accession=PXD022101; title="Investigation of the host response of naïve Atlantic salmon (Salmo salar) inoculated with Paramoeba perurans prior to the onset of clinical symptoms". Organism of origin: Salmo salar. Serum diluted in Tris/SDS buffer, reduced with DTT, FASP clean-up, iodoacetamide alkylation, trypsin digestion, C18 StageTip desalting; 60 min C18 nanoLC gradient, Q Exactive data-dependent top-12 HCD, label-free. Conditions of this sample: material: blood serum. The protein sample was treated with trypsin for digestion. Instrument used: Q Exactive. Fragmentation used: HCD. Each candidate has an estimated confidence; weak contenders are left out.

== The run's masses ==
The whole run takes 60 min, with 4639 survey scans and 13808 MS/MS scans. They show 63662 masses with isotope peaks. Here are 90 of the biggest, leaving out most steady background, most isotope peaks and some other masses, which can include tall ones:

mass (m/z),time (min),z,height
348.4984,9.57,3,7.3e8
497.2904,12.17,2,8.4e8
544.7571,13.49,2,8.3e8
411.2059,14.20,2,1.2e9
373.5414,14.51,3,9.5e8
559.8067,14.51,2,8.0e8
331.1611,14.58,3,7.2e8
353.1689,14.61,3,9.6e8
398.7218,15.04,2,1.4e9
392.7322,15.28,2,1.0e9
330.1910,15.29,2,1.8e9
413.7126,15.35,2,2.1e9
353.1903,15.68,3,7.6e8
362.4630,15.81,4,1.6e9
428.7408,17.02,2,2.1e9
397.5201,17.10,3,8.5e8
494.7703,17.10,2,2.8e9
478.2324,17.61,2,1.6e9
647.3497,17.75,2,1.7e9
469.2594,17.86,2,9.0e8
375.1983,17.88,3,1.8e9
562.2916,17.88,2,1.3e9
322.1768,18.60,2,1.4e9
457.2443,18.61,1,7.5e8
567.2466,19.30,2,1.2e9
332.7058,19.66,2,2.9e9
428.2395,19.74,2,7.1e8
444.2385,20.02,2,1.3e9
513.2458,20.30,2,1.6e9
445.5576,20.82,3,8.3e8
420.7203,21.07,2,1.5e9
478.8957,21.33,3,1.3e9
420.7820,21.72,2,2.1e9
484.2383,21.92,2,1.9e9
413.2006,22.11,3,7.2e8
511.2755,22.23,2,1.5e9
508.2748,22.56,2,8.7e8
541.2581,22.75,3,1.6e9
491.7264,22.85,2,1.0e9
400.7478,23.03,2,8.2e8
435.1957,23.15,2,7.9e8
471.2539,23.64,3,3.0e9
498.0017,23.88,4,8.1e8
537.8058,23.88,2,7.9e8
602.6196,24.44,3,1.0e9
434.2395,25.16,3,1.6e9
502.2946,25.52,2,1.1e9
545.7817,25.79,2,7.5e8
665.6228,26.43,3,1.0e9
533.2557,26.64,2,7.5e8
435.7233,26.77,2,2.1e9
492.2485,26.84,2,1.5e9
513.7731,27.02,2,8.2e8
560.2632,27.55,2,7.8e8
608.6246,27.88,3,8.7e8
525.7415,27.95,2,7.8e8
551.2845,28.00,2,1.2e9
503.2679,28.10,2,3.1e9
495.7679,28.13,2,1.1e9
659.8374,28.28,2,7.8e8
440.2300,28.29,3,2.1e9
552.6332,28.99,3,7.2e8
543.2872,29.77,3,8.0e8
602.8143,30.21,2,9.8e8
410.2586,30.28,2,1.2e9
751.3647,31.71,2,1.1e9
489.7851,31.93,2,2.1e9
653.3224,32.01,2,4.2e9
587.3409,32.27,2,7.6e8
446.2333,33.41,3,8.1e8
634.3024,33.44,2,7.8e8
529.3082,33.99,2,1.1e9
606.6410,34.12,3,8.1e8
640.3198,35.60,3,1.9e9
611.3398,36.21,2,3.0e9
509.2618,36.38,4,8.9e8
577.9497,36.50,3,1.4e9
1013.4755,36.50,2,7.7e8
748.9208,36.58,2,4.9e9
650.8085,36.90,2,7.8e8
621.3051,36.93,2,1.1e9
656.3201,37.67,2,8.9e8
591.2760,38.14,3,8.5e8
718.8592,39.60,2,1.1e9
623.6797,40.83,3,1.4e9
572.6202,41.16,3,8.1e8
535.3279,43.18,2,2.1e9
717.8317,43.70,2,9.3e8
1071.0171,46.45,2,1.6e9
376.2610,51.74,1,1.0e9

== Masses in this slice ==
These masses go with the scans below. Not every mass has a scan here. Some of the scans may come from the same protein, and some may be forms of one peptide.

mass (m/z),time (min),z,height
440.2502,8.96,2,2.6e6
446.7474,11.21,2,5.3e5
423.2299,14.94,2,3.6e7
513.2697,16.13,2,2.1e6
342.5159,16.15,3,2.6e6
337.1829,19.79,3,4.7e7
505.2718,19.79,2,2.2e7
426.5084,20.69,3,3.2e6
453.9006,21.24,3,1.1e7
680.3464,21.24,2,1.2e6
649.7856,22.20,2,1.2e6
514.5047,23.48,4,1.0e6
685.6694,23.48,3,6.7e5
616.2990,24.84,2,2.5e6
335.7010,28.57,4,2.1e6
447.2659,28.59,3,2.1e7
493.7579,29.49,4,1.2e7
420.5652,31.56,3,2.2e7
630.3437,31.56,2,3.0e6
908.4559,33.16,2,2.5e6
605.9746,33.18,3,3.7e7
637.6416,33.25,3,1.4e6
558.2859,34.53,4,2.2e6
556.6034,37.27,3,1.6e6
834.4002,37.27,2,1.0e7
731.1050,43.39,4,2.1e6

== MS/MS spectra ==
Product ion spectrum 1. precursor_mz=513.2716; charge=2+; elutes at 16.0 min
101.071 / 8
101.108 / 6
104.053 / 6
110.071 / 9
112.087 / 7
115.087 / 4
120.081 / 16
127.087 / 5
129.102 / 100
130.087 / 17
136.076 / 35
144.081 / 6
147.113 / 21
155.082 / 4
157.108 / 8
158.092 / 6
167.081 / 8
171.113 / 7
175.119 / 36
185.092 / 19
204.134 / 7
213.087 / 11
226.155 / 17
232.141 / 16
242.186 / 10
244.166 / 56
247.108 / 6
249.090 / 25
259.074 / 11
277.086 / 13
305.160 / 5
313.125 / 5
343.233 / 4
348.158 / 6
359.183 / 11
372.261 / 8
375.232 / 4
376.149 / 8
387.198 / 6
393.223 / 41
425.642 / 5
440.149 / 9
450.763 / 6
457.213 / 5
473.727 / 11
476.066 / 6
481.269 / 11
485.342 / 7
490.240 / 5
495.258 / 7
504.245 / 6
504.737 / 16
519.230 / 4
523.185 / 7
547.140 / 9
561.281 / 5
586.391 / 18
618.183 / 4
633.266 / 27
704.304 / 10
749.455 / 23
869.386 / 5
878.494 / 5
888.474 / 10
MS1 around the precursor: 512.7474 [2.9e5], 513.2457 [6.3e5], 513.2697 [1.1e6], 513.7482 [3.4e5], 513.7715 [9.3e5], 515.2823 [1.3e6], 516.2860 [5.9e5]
Fragment ions: 147.113 is y1; 244.166 is y2; 372.261 is y3; 485.342 is y4; 586.391 is y5; 749.455 is y6; 375.232 is y6^2; 878.494 is y7; 277.086 is b2; 440.149 is b3; 129.102 is y1-H2O; 130.087 is y1-NH3; 226.155 is y2-H2O; 213.087 is b2-CH4SO; 259.074 is b2-H2O; 376.149 is b3-CH4SO; 523.185 is b4-H2O; 249.090 is a2; 481.269 is precursor-CH4SO^2; 343.233 is internal-TLK; 101.108 is Imm-K; 104.053 is Imm-M; 136.076 is Imm-Y
Proposed sequence: M[Oxidation]EYTLKPK [high]
Source protein: Beta-2-glycoprotein 1 (LOC106585643, A0A1S3PIP9)
Probable co-eluting peptide: RTEMDAFR, charge 2, m/z 513.25; its peaks: 175.119 is y1; 387.198 is b3; 393.223 is y3; 633.266 is b5; 704.304 is b6; 869.386 is y7

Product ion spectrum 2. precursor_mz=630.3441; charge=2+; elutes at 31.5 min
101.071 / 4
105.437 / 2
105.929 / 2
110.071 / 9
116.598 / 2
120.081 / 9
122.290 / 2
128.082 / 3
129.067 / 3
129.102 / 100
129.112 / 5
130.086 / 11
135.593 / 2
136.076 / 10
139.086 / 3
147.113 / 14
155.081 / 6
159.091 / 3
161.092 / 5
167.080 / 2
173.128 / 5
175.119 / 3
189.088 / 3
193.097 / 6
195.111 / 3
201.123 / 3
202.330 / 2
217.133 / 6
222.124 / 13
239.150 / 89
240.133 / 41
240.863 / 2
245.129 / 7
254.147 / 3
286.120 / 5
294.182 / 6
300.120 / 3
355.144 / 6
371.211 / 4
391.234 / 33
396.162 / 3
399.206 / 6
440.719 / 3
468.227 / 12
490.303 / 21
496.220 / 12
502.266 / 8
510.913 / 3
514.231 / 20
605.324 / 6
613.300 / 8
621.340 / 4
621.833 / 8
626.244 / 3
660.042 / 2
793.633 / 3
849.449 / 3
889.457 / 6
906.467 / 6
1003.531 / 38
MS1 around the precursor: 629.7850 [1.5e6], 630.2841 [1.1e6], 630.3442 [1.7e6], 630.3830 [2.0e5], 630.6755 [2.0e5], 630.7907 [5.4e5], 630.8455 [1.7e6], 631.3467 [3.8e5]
Fragment ions: 147.113 is y1; 294.182 is y2; 391.234 is y3; 490.303 is y4; 605.324 is y5; 849.449 is y7; 906.467 is y8; 1003.531 is y9; 502.266 is y9^2; 129.102 is y1-H2O; 130.086 is y1-NH3; 889.457 is y8-NH3; 239.150 is b2-H2O; 240.133 is b2-NH3; 101.071 is a1; 621.340 is precursor-H2O^2; 621.833 is precursor-NH3^2; 155.081 is internal-PG; 217.133 is internal-PF-CO; 245.129 is internal-PF; 286.120 is internal-PGM; 399.206 is internal-PGMI; 514.231 is internal-PGMID; 613.300 is internal-PGMIDV; 120.081 is Imm-F
Proposed sequence: QKPGMIDVPFK [high]
Source protein: Beta-2-glycoprotein 1 (LOC106585643, A0A1S3PIP9)

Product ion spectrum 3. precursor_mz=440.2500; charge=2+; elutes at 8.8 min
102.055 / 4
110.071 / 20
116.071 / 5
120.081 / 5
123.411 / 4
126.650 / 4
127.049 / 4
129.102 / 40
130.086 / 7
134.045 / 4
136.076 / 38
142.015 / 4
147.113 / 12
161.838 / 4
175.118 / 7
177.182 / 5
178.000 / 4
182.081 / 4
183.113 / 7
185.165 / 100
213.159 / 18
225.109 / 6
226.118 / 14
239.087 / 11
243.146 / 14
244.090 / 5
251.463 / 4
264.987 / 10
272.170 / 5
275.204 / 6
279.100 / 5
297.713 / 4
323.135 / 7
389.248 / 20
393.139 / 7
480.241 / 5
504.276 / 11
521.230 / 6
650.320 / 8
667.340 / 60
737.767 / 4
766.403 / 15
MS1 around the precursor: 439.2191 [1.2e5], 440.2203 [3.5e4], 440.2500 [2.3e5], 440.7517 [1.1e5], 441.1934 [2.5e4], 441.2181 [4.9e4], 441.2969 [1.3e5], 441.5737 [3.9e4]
Fragment ions: 147.113 is y1; 275.204 is y2; 389.248 is y3; 504.276 is y4; 667.340 is y5; 766.403 is y6; 213.159 is b2; 129.102 is y1-H2O; 130.086 is y1-NH3; 185.165 is a2; 243.146 is internal-NK; 393.139 is internal-YDN; 521.230 is internal-YDNK; 136.076 is Imm-Y
Proposed sequence: IVYDNKK [high]
Source protein: Beta-2-glycoprotein 1 (LOC106585643, A0A1S3PIP9)

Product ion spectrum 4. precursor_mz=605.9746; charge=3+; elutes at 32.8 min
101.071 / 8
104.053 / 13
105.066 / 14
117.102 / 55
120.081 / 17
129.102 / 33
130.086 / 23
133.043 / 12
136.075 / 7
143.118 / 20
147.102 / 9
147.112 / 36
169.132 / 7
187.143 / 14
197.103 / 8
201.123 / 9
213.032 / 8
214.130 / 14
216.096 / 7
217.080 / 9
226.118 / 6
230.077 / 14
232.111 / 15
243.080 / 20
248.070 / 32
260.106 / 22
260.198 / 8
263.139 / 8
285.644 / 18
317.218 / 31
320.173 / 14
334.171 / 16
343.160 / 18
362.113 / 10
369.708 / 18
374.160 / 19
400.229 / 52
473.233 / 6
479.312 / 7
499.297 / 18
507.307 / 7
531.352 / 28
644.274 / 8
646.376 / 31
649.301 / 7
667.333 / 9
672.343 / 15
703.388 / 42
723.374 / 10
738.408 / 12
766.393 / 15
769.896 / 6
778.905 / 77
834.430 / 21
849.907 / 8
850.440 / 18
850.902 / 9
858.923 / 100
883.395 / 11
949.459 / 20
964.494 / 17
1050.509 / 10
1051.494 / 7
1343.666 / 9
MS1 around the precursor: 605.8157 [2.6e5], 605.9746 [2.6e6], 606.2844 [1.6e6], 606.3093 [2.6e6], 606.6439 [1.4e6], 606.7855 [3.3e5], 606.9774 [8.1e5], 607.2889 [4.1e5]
Fragment ions: 147.112 is y1; 260.198 is y2; 317.218 is y3; 531.352 is y5; 646.376 is y6; 834.430 is y8; 949.459 is y9; 1050.509 is y10; 1343.666 is y13; 672.343 is y13^2; 778.905 is y15^2; 858.923 is y16^2; 260.106 is b2; 473.233 is b4; 285.644 is b5^2; 667.333 is b6; 334.171 is b6^2; 766.393 is b7; 129.102 is y1-H2O; 130.086 is y1-NH3; 769.896 is y15-H2O^2; 849.907 is y16-H2O^2; 232.111 is a2; 738.408 is a7; 201.123 is internal-VT; 214.130 is internal-GR; 217.080 is internal-TD; 374.160 is internal-C[Carbamidomethyl]GR; 104.053 is Imm-M; 133.043 is Imm-C(cam)
Proposed sequence: VC[Carbamidomethyl]GRPPVTDGMDTLGLK [high]
Source protein: Beta-2-glycoprotein 1 (LOC106585643, A0A1S3PIP9)

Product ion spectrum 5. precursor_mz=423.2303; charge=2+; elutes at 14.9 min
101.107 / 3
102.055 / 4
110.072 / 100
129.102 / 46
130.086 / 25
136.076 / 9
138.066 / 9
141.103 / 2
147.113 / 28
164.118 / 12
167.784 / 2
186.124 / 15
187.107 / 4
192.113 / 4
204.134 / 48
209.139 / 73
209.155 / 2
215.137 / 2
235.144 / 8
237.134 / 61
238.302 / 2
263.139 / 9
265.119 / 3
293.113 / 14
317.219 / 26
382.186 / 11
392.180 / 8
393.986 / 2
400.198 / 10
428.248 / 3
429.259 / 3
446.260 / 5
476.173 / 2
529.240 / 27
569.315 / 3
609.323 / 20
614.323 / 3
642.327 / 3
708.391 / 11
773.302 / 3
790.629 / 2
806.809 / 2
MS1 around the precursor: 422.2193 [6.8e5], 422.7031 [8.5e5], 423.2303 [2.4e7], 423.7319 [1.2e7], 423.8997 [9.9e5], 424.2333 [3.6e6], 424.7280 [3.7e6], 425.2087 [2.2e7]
Fragment ions: 147.113 is y1; 204.134 is y2; 317.219 is y3; 446.260 is y4; 609.323 is y5; 708.391 is y6; 237.134 is b2; 400.198 is b3; 529.240 is b4; 642.327 is b5; 129.102 is y1-H2O; 130.086 is y1-NH3; 186.124 is y2-H2O; 187.107 is y2-NH3; 428.248 is y4-H2O; 382.186 is b3-H2O; 209.139 is a2; 235.144 is internal-VY-CO; 263.139 is internal-VY; 265.119 is internal-YE-CO; 293.113 is internal-YE; 392.180 is internal-VYE; 101.107 is Imm-K; 102.055 is Imm-E; 110.072 is Imm-H; 136.076 is Imm-Y
Proposed sequence: HVYEIGK [high]
Source protein: a variant or close relative of Beta-2-glycoprotein 1 (LOC106585643, A0A1S3PIP9)

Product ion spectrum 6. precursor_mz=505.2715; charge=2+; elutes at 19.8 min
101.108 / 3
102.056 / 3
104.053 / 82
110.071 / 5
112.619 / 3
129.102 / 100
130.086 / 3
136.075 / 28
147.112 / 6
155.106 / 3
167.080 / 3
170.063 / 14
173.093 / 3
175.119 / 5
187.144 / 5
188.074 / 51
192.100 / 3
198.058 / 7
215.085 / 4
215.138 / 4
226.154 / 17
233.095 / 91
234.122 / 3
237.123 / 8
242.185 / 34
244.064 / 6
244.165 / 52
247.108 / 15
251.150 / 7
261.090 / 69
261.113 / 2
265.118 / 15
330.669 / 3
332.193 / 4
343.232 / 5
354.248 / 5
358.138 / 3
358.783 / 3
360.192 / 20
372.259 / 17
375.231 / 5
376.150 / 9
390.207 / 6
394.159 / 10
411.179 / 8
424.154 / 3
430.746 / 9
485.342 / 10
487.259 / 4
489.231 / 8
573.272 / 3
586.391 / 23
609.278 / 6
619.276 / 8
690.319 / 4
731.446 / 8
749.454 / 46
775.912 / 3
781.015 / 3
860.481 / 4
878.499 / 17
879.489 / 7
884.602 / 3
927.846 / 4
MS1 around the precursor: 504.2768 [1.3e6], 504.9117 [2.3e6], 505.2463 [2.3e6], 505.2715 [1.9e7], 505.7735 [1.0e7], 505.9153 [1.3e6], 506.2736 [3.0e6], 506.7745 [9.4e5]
Relative to scan 1, the neutral mass is about 16.00 Da lighter. The peaks in common include scan 1's y1, y2, y3, y4, y5, y6, y6^2 and y7. Moved by the same mass: that scan's b2 to 261.090, b3 to 424.154.
Fragment ions: 147.112 is y1; 244.165 is y2; 372.259 is y3; 485.342 is y4; 586.391 is y5; 749.454 is y6; 375.231 is y6^2; 878.499 is y7; 261.090 is b2; 424.154 is b3; 129.102 is y1-H2O; 130.086 is y1-NH3; 226.154 is y2-H2O; 354.248 is y3-H2O; 731.446 is y6-H2O; 860.481 is y7-H2O; 430.746 is y7-H2O^2; 233.095 is a2; 187.144 is internal-TL-CO; 215.138 is internal-TL; 237.123 is internal-YT-CO; 242.185 is internal-LK; 247.108 is internal-YT-H2O; 265.118 is internal-YT; 343.232 is internal-TLK; 376.150 is internal-EYT-H2O; 394.159 is internal-EYT; 101.108 is Imm-K; 102.056 is Imm-E; 104.053 is Imm-M; 136.075 is Imm-Y
Proposed sequence: MEYTLKPK [high]
Source protein: Beta-2-glycoprotein 1 (LOC106585643, A0A1S3PIP9)
Probable co-eluting peptide: LHC[Carbamidomethyl]PTLTADNSQR, charge 3, m/z 504.91; its peaks: 175.119 is y1; 251.150 is b2; 390.207 is y3; 411.179 is b3; 609.278 is b5; 619.276 is y5; 690.319 is y6

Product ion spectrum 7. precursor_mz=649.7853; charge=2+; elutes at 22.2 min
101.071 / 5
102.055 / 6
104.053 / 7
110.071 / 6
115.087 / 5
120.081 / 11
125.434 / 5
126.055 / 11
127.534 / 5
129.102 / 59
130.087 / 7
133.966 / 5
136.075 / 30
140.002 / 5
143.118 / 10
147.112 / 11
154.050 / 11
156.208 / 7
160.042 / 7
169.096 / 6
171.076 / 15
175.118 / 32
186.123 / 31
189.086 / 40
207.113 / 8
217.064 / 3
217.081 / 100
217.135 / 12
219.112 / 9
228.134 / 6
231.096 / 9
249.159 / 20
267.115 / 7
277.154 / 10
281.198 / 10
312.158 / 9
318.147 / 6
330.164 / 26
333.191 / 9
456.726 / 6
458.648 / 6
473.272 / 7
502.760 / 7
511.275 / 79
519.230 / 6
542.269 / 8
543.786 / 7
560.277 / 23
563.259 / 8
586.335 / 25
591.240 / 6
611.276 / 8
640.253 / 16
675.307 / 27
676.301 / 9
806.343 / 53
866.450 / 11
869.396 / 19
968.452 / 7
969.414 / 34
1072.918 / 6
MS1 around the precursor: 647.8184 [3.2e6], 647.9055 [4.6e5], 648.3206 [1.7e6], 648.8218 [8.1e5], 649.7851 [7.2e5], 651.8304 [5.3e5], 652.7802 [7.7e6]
Fragment ions: 175.118 is y1; 560.277 is y4; 675.307 is y5; 806.343 is y6; 969.414 is y7; 217.081 is b2; 330.164 is b3; 542.269 is y4-H2O; 312.158 is b3-H2O; 189.086 is a2; 249.159 is internal-LY-CO; 277.154 is internal-LY; 101.071 is Imm-Q; 102.055 is Imm-E; 104.053 is Imm-M; 136.075 is Imm-Y
Proposed sequence: SELYMDQQER [high]
Source protein: Galectin-3-binding protein A (LOC106613533, A0A1S3T456)

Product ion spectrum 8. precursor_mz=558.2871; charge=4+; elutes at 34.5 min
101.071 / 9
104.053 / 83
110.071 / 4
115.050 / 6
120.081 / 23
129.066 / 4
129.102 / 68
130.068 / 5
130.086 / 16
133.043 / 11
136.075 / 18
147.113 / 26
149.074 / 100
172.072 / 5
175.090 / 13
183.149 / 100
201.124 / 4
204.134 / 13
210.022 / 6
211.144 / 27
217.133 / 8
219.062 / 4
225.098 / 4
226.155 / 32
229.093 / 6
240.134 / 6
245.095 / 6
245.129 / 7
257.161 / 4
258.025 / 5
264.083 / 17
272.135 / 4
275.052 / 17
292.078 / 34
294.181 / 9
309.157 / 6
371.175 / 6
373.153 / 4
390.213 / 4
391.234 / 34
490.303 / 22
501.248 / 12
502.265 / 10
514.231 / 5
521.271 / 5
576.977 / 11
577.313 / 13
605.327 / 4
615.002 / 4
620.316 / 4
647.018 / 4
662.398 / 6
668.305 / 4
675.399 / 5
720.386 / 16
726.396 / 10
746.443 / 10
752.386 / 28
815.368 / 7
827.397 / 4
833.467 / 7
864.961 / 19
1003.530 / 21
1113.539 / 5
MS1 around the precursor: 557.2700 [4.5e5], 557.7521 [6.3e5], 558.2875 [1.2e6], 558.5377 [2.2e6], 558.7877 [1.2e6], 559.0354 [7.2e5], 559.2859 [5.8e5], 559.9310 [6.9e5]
Compared with scan 2, this peptide measures about 970.45 Da heavier. Shared peaks include scan 2's y1, y2, y3, y4, y5, y9 and y9^2.
Fragment ions: 147.113 is y1; 294.181 is y2; 391.234 is y3; 490.303 is y4; 605.327 is y5; 1003.530 is y9; 502.265 is y9^2; 752.386 is y13^2; 864.961 is y15^2; 576.977 is y15^3; 647.018 is y17^3; 292.078 is b2; 129.102 is y1-H2O; 130.086 is y1-NH3; 720.386 is y13-CH4SO^2; 264.083 is a2; 371.175 is internal-C[Carbamidomethyl]PL; 373.153 is internal-PM[Oxidation]Q; 501.248 is internal-KPM[Oxidation]Q; 514.231 is internal-PGMID; 726.396 is internal-PKPM[Oxidation]QK; 101.071 is Imm-Q; 104.053 is Imm-M; 120.081 is Imm-F; 133.043 is Imm-C(cam); 577.313 is y15^3+i
Proposed sequence: MC[Carbamidomethyl]PLPKPM[Oxidation]QKPGMIDVPFK [high]
Source protein: Beta-2-glycoprotein 1 (LOC106585643, A0A1S3PIP9)

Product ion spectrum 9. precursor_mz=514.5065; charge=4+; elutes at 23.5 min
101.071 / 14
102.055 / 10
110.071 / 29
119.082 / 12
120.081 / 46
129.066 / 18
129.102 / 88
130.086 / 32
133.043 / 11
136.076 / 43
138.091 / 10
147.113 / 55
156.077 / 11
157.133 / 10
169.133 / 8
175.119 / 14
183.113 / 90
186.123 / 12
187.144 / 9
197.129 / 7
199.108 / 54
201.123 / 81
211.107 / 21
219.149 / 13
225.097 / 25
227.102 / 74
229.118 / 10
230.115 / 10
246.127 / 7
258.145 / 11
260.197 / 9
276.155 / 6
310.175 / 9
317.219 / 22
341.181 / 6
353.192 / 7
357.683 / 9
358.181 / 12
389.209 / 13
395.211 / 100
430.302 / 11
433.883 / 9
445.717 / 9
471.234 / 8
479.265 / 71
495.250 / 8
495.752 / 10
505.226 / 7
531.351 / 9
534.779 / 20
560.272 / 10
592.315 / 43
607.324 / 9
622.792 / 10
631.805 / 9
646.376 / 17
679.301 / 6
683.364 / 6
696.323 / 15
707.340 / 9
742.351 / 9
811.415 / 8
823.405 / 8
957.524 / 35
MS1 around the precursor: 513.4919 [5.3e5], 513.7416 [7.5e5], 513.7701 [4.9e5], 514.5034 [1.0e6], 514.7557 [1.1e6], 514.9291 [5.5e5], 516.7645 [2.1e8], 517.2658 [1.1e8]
Fragment ions: 147.113 is y1; 260.197 is y2; 317.219 is y3; 430.302 is y4; 531.351 is y5; 646.376 is y6; 696.323 is b6; 445.717 is b8^2; 495.250 is b9^2; 631.805 is b12^2; 129.102 is y1-H2O; 130.086 is y1-NH3; 679.301 is b6-NH3; 622.792 is b12-H2O^2; 110.071 is Imm-H; 133.043 is Imm-C(cam)
Proposed sequence: KNVC[Carbamidomethyl]GHPPVTDGM[Oxidation]DTLGLK [high]
Source protein: a variant or close relative of Beta-2-glycoprotein 1 (LOC106585643, A0A1S3PIP9)

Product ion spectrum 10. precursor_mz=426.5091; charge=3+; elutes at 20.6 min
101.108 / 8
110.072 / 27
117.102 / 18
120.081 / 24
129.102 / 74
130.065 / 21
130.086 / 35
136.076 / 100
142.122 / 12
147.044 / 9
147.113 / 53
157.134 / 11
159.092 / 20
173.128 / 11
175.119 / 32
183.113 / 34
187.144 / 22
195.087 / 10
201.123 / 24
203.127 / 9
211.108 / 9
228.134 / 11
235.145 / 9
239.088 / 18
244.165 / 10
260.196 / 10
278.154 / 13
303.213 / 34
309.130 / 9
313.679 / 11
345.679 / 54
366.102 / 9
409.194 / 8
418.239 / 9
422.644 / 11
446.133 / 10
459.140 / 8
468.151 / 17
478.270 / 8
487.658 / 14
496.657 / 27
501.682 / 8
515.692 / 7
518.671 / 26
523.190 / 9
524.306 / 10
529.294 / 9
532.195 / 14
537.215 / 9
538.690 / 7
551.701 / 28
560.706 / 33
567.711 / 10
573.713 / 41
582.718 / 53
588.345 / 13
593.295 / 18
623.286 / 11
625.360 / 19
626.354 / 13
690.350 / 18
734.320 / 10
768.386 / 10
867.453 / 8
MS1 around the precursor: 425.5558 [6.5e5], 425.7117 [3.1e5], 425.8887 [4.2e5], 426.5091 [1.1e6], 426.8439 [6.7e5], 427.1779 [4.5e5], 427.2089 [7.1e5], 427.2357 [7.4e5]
Fragment ions: 147.113 is y1; 532.195 is y9^2; 582.718 is y10^2; 129.102 is y1-H2O; 130.086 is y1-NH3; 523.190 is y9-H2O^2; 573.713 is y10-H2O^2; 187.144 is a2; 101.108 is Imm-K; 159.092 is Imm-W
Proposed sequence: ITC[Carbamidomethyl]SASGEWTK and a calcium ion in place of two protons (+37.947 Da), position not fixed by the fragments [low]
Source protein: Beta-2-glycoprotein 1 (LOC106585643, A0A1S3PIP9), if the peptide is right

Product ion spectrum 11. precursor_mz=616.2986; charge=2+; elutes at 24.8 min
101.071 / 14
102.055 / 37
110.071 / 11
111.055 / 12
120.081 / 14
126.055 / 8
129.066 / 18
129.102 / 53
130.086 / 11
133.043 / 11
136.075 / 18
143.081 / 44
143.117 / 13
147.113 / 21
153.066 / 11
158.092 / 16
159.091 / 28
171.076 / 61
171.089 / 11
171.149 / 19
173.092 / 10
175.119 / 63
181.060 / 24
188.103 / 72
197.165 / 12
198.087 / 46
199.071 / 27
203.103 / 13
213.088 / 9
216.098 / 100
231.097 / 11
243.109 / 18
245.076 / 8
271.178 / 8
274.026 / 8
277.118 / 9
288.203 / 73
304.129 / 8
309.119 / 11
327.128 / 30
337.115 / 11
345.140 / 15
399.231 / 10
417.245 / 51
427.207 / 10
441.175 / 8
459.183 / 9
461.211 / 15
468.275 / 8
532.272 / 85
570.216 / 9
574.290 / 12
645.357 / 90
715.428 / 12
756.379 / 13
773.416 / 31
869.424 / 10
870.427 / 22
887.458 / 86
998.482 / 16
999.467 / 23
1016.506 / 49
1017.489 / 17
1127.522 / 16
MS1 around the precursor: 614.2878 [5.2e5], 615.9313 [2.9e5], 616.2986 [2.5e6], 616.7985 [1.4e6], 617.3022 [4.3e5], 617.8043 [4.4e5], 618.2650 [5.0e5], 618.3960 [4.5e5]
Fragment ions: 175.119 is y1; 288.203 is y2; 417.245 is y3; 532.272 is y4; 645.357 is y5; 773.416 is y6; 887.458 is y7; 1016.506 is y8; 216.098 is b2; 345.140 is b3; 459.183 is b4; 158.092 is y1-NH3; 271.178 is y2-NH3; 399.231 is y3-H2O; 870.427 is y7-NH3; 998.482 is y8-H2O; 999.467 is y8-NH3; 198.087 is b2-H2O; 199.071 is b2-NH3; 327.128 is b3-H2O; 441.175 is b4-H2O; 570.216 is b5-NH3; 188.103 is a2; 203.103 is internal-TE-CO; 213.088 is internal-TE-H2O; 231.097 is internal-TE; 243.109 is internal-NQ; 245.076 is internal-DE; 101.071 is Imm-Q; 102.055 is Imm-E
Proposed sequence: NTENQLDELR [high]
Source protein: Complement C1q-like protein 2 (LOC106585649, A0A1S3PIR5)

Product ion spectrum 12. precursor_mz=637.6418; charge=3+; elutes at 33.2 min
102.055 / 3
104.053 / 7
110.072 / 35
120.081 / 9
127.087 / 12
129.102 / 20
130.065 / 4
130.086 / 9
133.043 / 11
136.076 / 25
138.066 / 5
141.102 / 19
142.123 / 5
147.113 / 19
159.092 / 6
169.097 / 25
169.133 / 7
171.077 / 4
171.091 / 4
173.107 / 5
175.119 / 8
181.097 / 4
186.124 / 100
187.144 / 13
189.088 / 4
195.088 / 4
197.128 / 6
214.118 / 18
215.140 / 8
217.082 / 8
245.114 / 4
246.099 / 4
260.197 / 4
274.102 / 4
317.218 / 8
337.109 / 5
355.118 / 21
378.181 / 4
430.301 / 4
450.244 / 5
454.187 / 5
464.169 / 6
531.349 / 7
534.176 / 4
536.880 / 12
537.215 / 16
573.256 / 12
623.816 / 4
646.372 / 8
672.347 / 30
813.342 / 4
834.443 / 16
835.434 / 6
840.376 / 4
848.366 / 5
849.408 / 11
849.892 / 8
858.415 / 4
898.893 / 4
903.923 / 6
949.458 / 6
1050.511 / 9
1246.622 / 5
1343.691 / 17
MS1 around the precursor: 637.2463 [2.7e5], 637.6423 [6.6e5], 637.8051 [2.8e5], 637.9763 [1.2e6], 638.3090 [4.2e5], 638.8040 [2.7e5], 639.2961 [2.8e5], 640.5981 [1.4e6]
Against scan 9, this peptide measures about 144.09 Da lighter. The peaks in common include scan 9's y1, y2, y3, y4, y5 and y6.
Fragment ions: 147.113 is y1; 260.197 is y2; 317.218 is y3; 430.301 is y4; 531.349 is y5; 646.372 is y6; 834.443 is y8; 949.458 is y9; 1050.511 is y10; 1246.622 is y12; 623.816 is y12^2; 1343.691 is y13; 672.347 is y13^2; 849.408 is y16^2; 214.118 is b2; 129.102 is y1-H2O; 130.086 is y1-NH3; 186.124 is a2; 169.133 is internal-PV-CO; 187.144 is internal-TL-CO; 189.088 is internal-TD-CO; 195.088 is internal-GH; 197.128 is internal-PV; 215.140 is internal-TL; 217.082 is internal-TD; 274.102 is internal-TDG; 355.118 is internal-C[Carbamidomethyl]GH; 454.187 is internal-VC[Carbamidomethyl]GH; 104.053 is Imm-M; 110.072 is Imm-H; 133.043 is Imm-C(cam)
Proposed sequence: NVC[Carbamidomethyl]GHPPVTDGMDTLGLK [high]
Source protein: a variant or close relative of Beta-2-glycoprotein 1 (LOC106585643, A0A1S3PIP9)

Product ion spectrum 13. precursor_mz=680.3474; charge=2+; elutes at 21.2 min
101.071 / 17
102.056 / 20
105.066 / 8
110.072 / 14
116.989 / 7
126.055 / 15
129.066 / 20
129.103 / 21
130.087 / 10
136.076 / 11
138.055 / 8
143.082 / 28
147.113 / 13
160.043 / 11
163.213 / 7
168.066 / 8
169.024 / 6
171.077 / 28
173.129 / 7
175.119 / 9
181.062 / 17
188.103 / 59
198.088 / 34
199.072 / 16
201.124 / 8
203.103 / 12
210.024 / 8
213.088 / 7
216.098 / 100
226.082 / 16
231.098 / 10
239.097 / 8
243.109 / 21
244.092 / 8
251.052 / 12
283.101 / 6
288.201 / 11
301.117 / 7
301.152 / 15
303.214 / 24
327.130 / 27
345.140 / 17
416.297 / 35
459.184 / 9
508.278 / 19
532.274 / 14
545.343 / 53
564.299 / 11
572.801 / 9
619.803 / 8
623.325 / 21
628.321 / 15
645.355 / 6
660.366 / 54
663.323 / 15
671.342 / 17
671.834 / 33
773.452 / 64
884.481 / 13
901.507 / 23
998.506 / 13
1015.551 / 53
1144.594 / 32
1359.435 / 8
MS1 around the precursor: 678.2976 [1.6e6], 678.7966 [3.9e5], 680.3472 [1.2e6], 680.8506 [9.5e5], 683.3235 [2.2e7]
Relative to scan 11, the neutral mass is about 128.10 Da heavier. Recurring here: that scan's b2, b3 and b4. Shifted by that mass: that scan's y1 to 303.214 (y2 here), y2 to 416.297 (y3 here), y3 to 545.343 (y4 here), y4 to 660.366 (y5 here), y5 to 773.452 (y6 here).
Fragment ions: 147.113 is y1; 303.214 is y2; 416.297 is y3; 545.343 is y4; 660.366 is y5; 773.452 is y6; 901.507 is y7; 1015.551 is y8; 508.278 is y8^2; 1144.594 is y9; 572.801 is y9^2; 623.325 is y10^2; 216.098 is b2; 345.140 is b3; 459.184 is b4; 129.103 is y1-H2O; 130.087 is y1-NH3; 884.481 is y7-NH3; 198.088 is b2-H2O; 199.072 is b2-NH3; 327.130 is b3-H2O; 188.103 is a2; 671.342 is precursor-H2O^2; 671.834 is precursor-NH3^2; 203.103 is internal-TE-CO; 213.088 is internal-TE-H2O; 226.082 is internal-EN-H2O; 231.098 is internal-TE; 243.109 is internal-NQ; 244.092 is internal-EN; 101.071 is Imm-Q; 102.056 is Imm-E
Proposed sequence: NTENQLDELRK [high]
Source protein: Complement C1q-like protein 2 (LOC106585649, A0A1S3PIR5)

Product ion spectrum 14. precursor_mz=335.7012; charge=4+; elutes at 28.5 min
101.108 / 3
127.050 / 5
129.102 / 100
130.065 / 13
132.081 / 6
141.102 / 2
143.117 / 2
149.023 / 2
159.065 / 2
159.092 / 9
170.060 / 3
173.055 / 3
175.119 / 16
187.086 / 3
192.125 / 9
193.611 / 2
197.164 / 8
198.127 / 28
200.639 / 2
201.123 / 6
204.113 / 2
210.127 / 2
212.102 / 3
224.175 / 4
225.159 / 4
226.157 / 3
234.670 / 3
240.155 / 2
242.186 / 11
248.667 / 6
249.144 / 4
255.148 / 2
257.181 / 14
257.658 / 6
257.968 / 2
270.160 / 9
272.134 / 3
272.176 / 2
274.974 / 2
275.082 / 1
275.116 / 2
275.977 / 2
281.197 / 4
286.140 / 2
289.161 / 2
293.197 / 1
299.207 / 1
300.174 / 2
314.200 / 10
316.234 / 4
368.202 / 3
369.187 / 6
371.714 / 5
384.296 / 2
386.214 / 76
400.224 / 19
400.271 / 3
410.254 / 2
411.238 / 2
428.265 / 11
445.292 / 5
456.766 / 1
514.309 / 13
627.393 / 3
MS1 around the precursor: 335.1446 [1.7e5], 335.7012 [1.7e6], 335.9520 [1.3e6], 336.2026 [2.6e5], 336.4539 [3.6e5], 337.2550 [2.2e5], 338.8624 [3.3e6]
Fragment ions: 175.119 is y1; 289.161 is y2; 386.214 is y3; 193.611 is y3^2; 514.309 is y4; 257.658 is y4^2; 627.393 is y5; 314.200 is y5^2; 371.714 is y6^2; 400.224 is y7^2; 456.766 is y8^2; 242.186 is b2; 428.265 is b3; 272.134 is y2-NH3; 368.202 is y3-H2O; 369.187 is y3-NH3; 249.144 is y4-NH3^2; 224.175 is b2-H2O; 225.159 is b2-NH3; 410.254 is b3-H2O; 411.238 is b3-NH3; 101.108 is a1; 400.271 is a3; 173.055 is internal-GD; 212.102 is internal-PN; 286.140 is internal-IGD; 159.092 is Imm-W
Proposed sequence: KIWIGDLKPNR [high]
Source protein: Beta-2-glycoprotein 1 (LOC106585643, A0A1S3PIP9)

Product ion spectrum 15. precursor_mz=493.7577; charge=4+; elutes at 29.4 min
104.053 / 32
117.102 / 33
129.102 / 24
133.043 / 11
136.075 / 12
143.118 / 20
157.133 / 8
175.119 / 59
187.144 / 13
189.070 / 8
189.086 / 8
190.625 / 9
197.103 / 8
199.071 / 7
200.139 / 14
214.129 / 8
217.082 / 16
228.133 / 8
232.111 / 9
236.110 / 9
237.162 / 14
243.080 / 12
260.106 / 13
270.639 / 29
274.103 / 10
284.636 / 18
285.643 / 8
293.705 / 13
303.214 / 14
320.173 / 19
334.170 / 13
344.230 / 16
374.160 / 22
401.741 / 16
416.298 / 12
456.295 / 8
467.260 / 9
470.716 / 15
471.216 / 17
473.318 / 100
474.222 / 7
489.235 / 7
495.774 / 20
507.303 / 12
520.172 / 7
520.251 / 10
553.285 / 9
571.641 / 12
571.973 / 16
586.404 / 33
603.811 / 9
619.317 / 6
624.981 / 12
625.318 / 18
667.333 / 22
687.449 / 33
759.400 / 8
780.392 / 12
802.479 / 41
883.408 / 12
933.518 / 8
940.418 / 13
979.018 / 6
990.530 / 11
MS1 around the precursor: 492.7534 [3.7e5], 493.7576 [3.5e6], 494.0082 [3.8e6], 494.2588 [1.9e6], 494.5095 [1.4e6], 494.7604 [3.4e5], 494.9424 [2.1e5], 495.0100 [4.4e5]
Relative to scan 4, the neutral mass is about 156.10 Da heavier. Shared peaks include scan 4's b2, b5^2, b6 and b6^2. Shifted by that mass: that scan's y1 to 303.214 (y2 here), y2 to 416.298 (y3 here), y3 to 473.318 (y4 here), y5 to 687.449 (y6 here), y6 to 802.479 (y7 here).
Fragment ions: 175.119 is y1; 303.214 is y2; 416.298 is y3; 473.318 is y4; 237.162 is y4^2; 586.404 is y5; 293.705 is y5^2; 687.449 is y6; 344.230 is y6^2; 802.479 is y7; 401.741 is y7^2; 933.518 is y8; 467.260 is y8^2; 990.530 is y9; 495.774 is y9^2; 553.285 is y10^2; 603.811 is y11^2; 571.641 is y16^3; 624.981 is y17^3; 260.106 is b2; 285.643 is b5^2; 667.333 is b6; 334.170 is b6^2; 520.251 is b10^2; 200.139 is y3-NH3^2; 456.295 is y4-NH3; 232.111 is a2; 189.070 is internal-GM; 189.086 is internal-TD-CO; 199.071 is internal-TD-H2O; 214.129 is internal-GR; 217.082 is internal-TD; 274.103 is internal-TDG; 374.160 is internal-C[Carbamidomethyl]GR; 471.216 is internal-C[Carbamidomethyl]GRP; 104.053 is Imm-M; 133.043 is Imm-C(cam); 571.973 is y16^3+i; 625.318 is y17^3+i
Proposed sequence: VC[Carbamidomethyl]GRPPVTDGMDTLGLKR [high]
Source protein: Beta-2-glycoprotein 1 (LOC106585643, A0A1S3PIP9)

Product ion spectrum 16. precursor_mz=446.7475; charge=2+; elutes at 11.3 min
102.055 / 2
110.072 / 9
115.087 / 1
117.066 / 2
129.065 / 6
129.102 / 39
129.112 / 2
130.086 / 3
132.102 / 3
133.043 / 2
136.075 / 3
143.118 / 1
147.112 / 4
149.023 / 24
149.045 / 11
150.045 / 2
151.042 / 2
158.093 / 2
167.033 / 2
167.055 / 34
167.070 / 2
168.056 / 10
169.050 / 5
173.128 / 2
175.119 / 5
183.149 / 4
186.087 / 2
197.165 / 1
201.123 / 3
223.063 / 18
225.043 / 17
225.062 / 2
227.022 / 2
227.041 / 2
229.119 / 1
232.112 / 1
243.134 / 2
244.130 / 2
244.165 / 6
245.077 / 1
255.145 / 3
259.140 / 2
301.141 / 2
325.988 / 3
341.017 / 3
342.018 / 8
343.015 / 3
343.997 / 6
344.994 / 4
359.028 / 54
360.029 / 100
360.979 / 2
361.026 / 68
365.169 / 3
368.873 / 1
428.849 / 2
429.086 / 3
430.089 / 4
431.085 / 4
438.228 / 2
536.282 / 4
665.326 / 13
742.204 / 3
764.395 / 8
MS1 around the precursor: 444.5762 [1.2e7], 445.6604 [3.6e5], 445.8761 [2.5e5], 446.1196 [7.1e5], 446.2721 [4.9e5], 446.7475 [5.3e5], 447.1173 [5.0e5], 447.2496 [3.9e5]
Fragment ions: 175.119 is y1; 536.282 is y4; 665.326 is y5; 764.395 is y6; 158.093 is y1-NH3; 255.145 is y2-NH3; 438.228 is precursor-NH3^2; 102.055 is Imm-E; 129.112 is Imm-R; 136.075 is Imm-Y
Proposed sequence: KVEYTPR [fairly high]
Source protein: Galectin-3-binding protein A (LOC106613533, A0A1S3T456)

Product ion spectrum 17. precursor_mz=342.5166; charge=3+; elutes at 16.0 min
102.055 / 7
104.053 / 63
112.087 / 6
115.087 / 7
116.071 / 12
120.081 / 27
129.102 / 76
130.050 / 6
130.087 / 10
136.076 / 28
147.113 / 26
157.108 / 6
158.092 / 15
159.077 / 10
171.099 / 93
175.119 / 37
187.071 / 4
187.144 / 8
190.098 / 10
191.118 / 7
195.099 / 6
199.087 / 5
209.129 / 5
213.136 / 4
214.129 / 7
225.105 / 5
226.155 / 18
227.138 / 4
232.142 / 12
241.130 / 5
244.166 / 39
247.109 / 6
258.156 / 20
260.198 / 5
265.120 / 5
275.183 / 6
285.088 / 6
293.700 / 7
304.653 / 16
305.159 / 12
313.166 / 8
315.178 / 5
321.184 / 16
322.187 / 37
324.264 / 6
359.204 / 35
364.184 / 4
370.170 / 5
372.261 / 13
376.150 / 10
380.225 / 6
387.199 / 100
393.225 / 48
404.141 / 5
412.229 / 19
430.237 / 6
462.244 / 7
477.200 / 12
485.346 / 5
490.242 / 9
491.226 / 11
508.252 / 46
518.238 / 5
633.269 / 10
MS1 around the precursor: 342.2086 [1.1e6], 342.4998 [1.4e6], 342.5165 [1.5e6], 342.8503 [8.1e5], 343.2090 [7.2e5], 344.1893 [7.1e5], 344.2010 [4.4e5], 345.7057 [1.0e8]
Same neutral mass as scan 1, in a different charge state and at about the same time. Recurring here: that scan's y1, y2, y3 and y4.
Fragment ions: 147.113 is y1; 244.166 is y2; 372.261 is y3; 485.346 is y4; 293.700 is y5^2; 129.102 is y1-H2O; 130.087 is y1-NH3; 226.155 is y2-H2O; 227.138 is y2-NH3; 376.150 is b3-CH4SO; 477.200 is b4-CH4SO; 321.184 is precursor-CH4SO^3; 102.055 is Imm-E; 104.053 is Imm-M; 136.076 is Imm-Y
Proposed sequence: M[Oxidation]EYTLKPK [high]
Source protein: Beta-2-glycoprotein 1 (LOC106585643, A0A1S3PIP9)

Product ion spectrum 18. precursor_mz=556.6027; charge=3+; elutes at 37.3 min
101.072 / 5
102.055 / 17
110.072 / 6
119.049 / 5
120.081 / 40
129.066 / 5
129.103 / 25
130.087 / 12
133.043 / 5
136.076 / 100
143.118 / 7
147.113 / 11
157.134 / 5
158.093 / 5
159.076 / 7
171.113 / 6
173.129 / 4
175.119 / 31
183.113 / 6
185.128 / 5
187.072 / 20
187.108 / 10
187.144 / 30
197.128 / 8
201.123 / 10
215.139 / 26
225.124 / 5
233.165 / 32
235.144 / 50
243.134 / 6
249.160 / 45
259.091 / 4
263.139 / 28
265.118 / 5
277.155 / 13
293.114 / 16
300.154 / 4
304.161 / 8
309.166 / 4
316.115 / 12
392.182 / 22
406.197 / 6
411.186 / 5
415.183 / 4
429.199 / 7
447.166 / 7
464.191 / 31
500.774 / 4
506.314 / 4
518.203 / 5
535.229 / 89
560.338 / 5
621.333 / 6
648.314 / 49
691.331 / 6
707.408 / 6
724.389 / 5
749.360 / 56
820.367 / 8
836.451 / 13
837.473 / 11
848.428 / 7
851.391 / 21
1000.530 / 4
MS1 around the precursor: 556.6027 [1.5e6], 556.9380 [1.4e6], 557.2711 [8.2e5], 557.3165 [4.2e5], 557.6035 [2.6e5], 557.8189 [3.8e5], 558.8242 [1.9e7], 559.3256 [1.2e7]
Fragment ions: 175.119 is y1; 304.161 is y2; 464.191 is y3; 535.229 is y4; 648.314 is y5; 749.360 is y6; 848.428 is y7; 263.139 is b2; 392.182 is b3; 691.331 is b6; 820.367 is b7; 158.093 is y1-NH3; 447.166 is y3-NH3; 518.203 is y4-NH3; 235.144 is a2; 143.118 is internal-IG-CO; 157.134 is internal-LA-CO; 159.076 is internal-GE-CO; 171.113 is internal-IG; 173.129 is internal-VT-CO; 183.113 is internal-VT-H2O; 185.128 is internal-LA; 187.072 is internal-GE; 187.144 is internal-TL-CO; 197.128 is internal-TL-H2O; 201.123 is internal-VT; 215.139 is internal-TL; 225.124 is internal-EI-H2O; 243.134 is internal-EI; 259.091 is internal-EE; 265.118 is internal-YE-CO; 293.114 is internal-YE; 300.154 is internal-EIG; 316.115 is internal-GEE; 406.197 is internal-YEI; 415.183 is internal-GEEV; 429.199 is internal-EIGE; 102.055 is Imm-E; 133.043 is Imm-C(cam); 136.076 is Imm-Y
Proposed sequence: VYEIGEEVTLAC[Carbamidomethyl]ER [high]
Source protein: Beta-2-glycoprotein 1 (LOC106585643, A0A1S3PIP9)

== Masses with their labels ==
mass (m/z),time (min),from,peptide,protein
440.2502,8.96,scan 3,IVYDNKK,Beta-2-glycoprotein 1 (A0A1S3PIP9)
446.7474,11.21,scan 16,KVEYTPR,Galectin-3-binding protein A (A0A1S3T456)
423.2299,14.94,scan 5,HVYEIGK,a variant or close relative of Beta-2-glycoprotein 1 (A0A1S3PIP9)
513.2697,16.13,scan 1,M[Oxidation]EYTLKPK,Beta-2-glycoprotein 1 (A0A1S3PIP9)
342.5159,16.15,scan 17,M[Oxidation]EYTLKPK,Beta-2-glycoprotein 1 (A0A1S3PIP9)
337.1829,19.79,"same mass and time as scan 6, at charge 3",MEYTLKPK,Beta-2-glycoprotein 1 (A0A1S3PIP9)
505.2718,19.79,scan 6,MEYTLKPK,Beta-2-glycoprotein 1 (A0A1S3PIP9)
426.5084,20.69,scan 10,ITC[Carbamidomethyl]SASGEWTK with a calcium ion in place of two protons (+37.947 Da); the site is not settled (only a guess),"Beta-2-glycoprotein 1 (A0A1S3PIP9), if the peptide is right"
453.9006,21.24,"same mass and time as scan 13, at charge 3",NTENQLDELRK,Complement C1q-like protein 2 (A0A1S3PIR5)
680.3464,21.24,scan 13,NTENQLDELRK,Complement C1q-like protein 2 (A0A1S3PIR5)
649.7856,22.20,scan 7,SELYMDQQER,Galectin-3-binding protein A (A0A1S3T456)
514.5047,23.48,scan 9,KNVC[Carbamidomethyl]GHPPVTDGM[Oxidation]DTLGLK,a variant or close relative of Beta-2-glycoprotein 1 (A0A1S3PIP9)
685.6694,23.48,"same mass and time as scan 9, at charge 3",KNVC[Carbamidomethyl]GHPPVTDGM[Oxidation]DTLGLK,a variant or close relative of Beta-2-glycoprotein 1 (A0A1S3PIP9)
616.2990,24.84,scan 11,NTENQLDELR,Complement C1q-like protein 2 (A0A1S3PIR5)
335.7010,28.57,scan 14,KIWIGDLKPNR,Beta-2-glycoprotein 1 (A0A1S3PIP9)
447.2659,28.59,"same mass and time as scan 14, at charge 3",KIWIGDLKPNR,Beta-2-glycoprotein 1 (A0A1S3PIP9)
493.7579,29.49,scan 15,VC[Carbamidomethyl]GRPPVTDGMDTLGLKR,Beta-2-glycoprotein 1 (A0A1S3PIP9)
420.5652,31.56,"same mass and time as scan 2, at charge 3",QKPGMIDVPFK,Beta-2-glycoprotein 1 (A0A1S3PIP9)
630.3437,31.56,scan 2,QKPGMIDVPFK,Beta-2-glycoprotein 1 (A0A1S3PIP9)
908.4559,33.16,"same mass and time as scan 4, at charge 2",VC[Carbamidomethyl]GRPPVTDGMDTLGLK,Beta-2-glycoprotein 1 (A0A1S3PIP9)
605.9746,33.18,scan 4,VC[Carbamidomethyl]GRPPVTDGMDTLGLK,Beta-2-glycoprotein 1 (A0A1S3PIP9)
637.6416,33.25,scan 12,NVC[Carbamidomethyl]GHPPVTDGMDTLGLK,a variant or close relative of Beta-2-glycoprotein 1 (A0A1S3PIP9)
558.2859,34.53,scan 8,MC[Carbamidomethyl]PLPKPM[Oxidation]QKPGMIDVPFK,Beta-2-glycoprotein 1 (A0A1S3PIP9)
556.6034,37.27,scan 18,VYEIGEEVTLAC[Carbamidomethyl]ER,Beta-2-glycoprotein 1 (A0A1S3PIP9)
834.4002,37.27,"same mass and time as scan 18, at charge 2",VYEIGEEVTLAC[Carbamidomethyl]ER,Beta-2-glycoprotein 1 (A0A1S3PIP9)
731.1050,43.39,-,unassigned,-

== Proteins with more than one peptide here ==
- Scans 1, 2, 3, 4, 5, 6, 8, 9, 12, 14, 15, 17 and 18: 11 peptides of Beta-2-glycoprotein 1 (LOC106585643, A0A1S3PIP9) or of its close relatives. Scan 10 may belong here too.
- Scans 7 and 16: 2 peptides of Galectin-3-binding protein A (LOC106613533, A0A1S3T456). These scans cover residues 375-384 and 411-417 of its 584 residues.
- Scans 11 and 13: 2 peptides of Complement C1q-like protein 2 (LOC106585649, A0A1S3PIR5). These scans cover residues 92-102 of its 246 residues.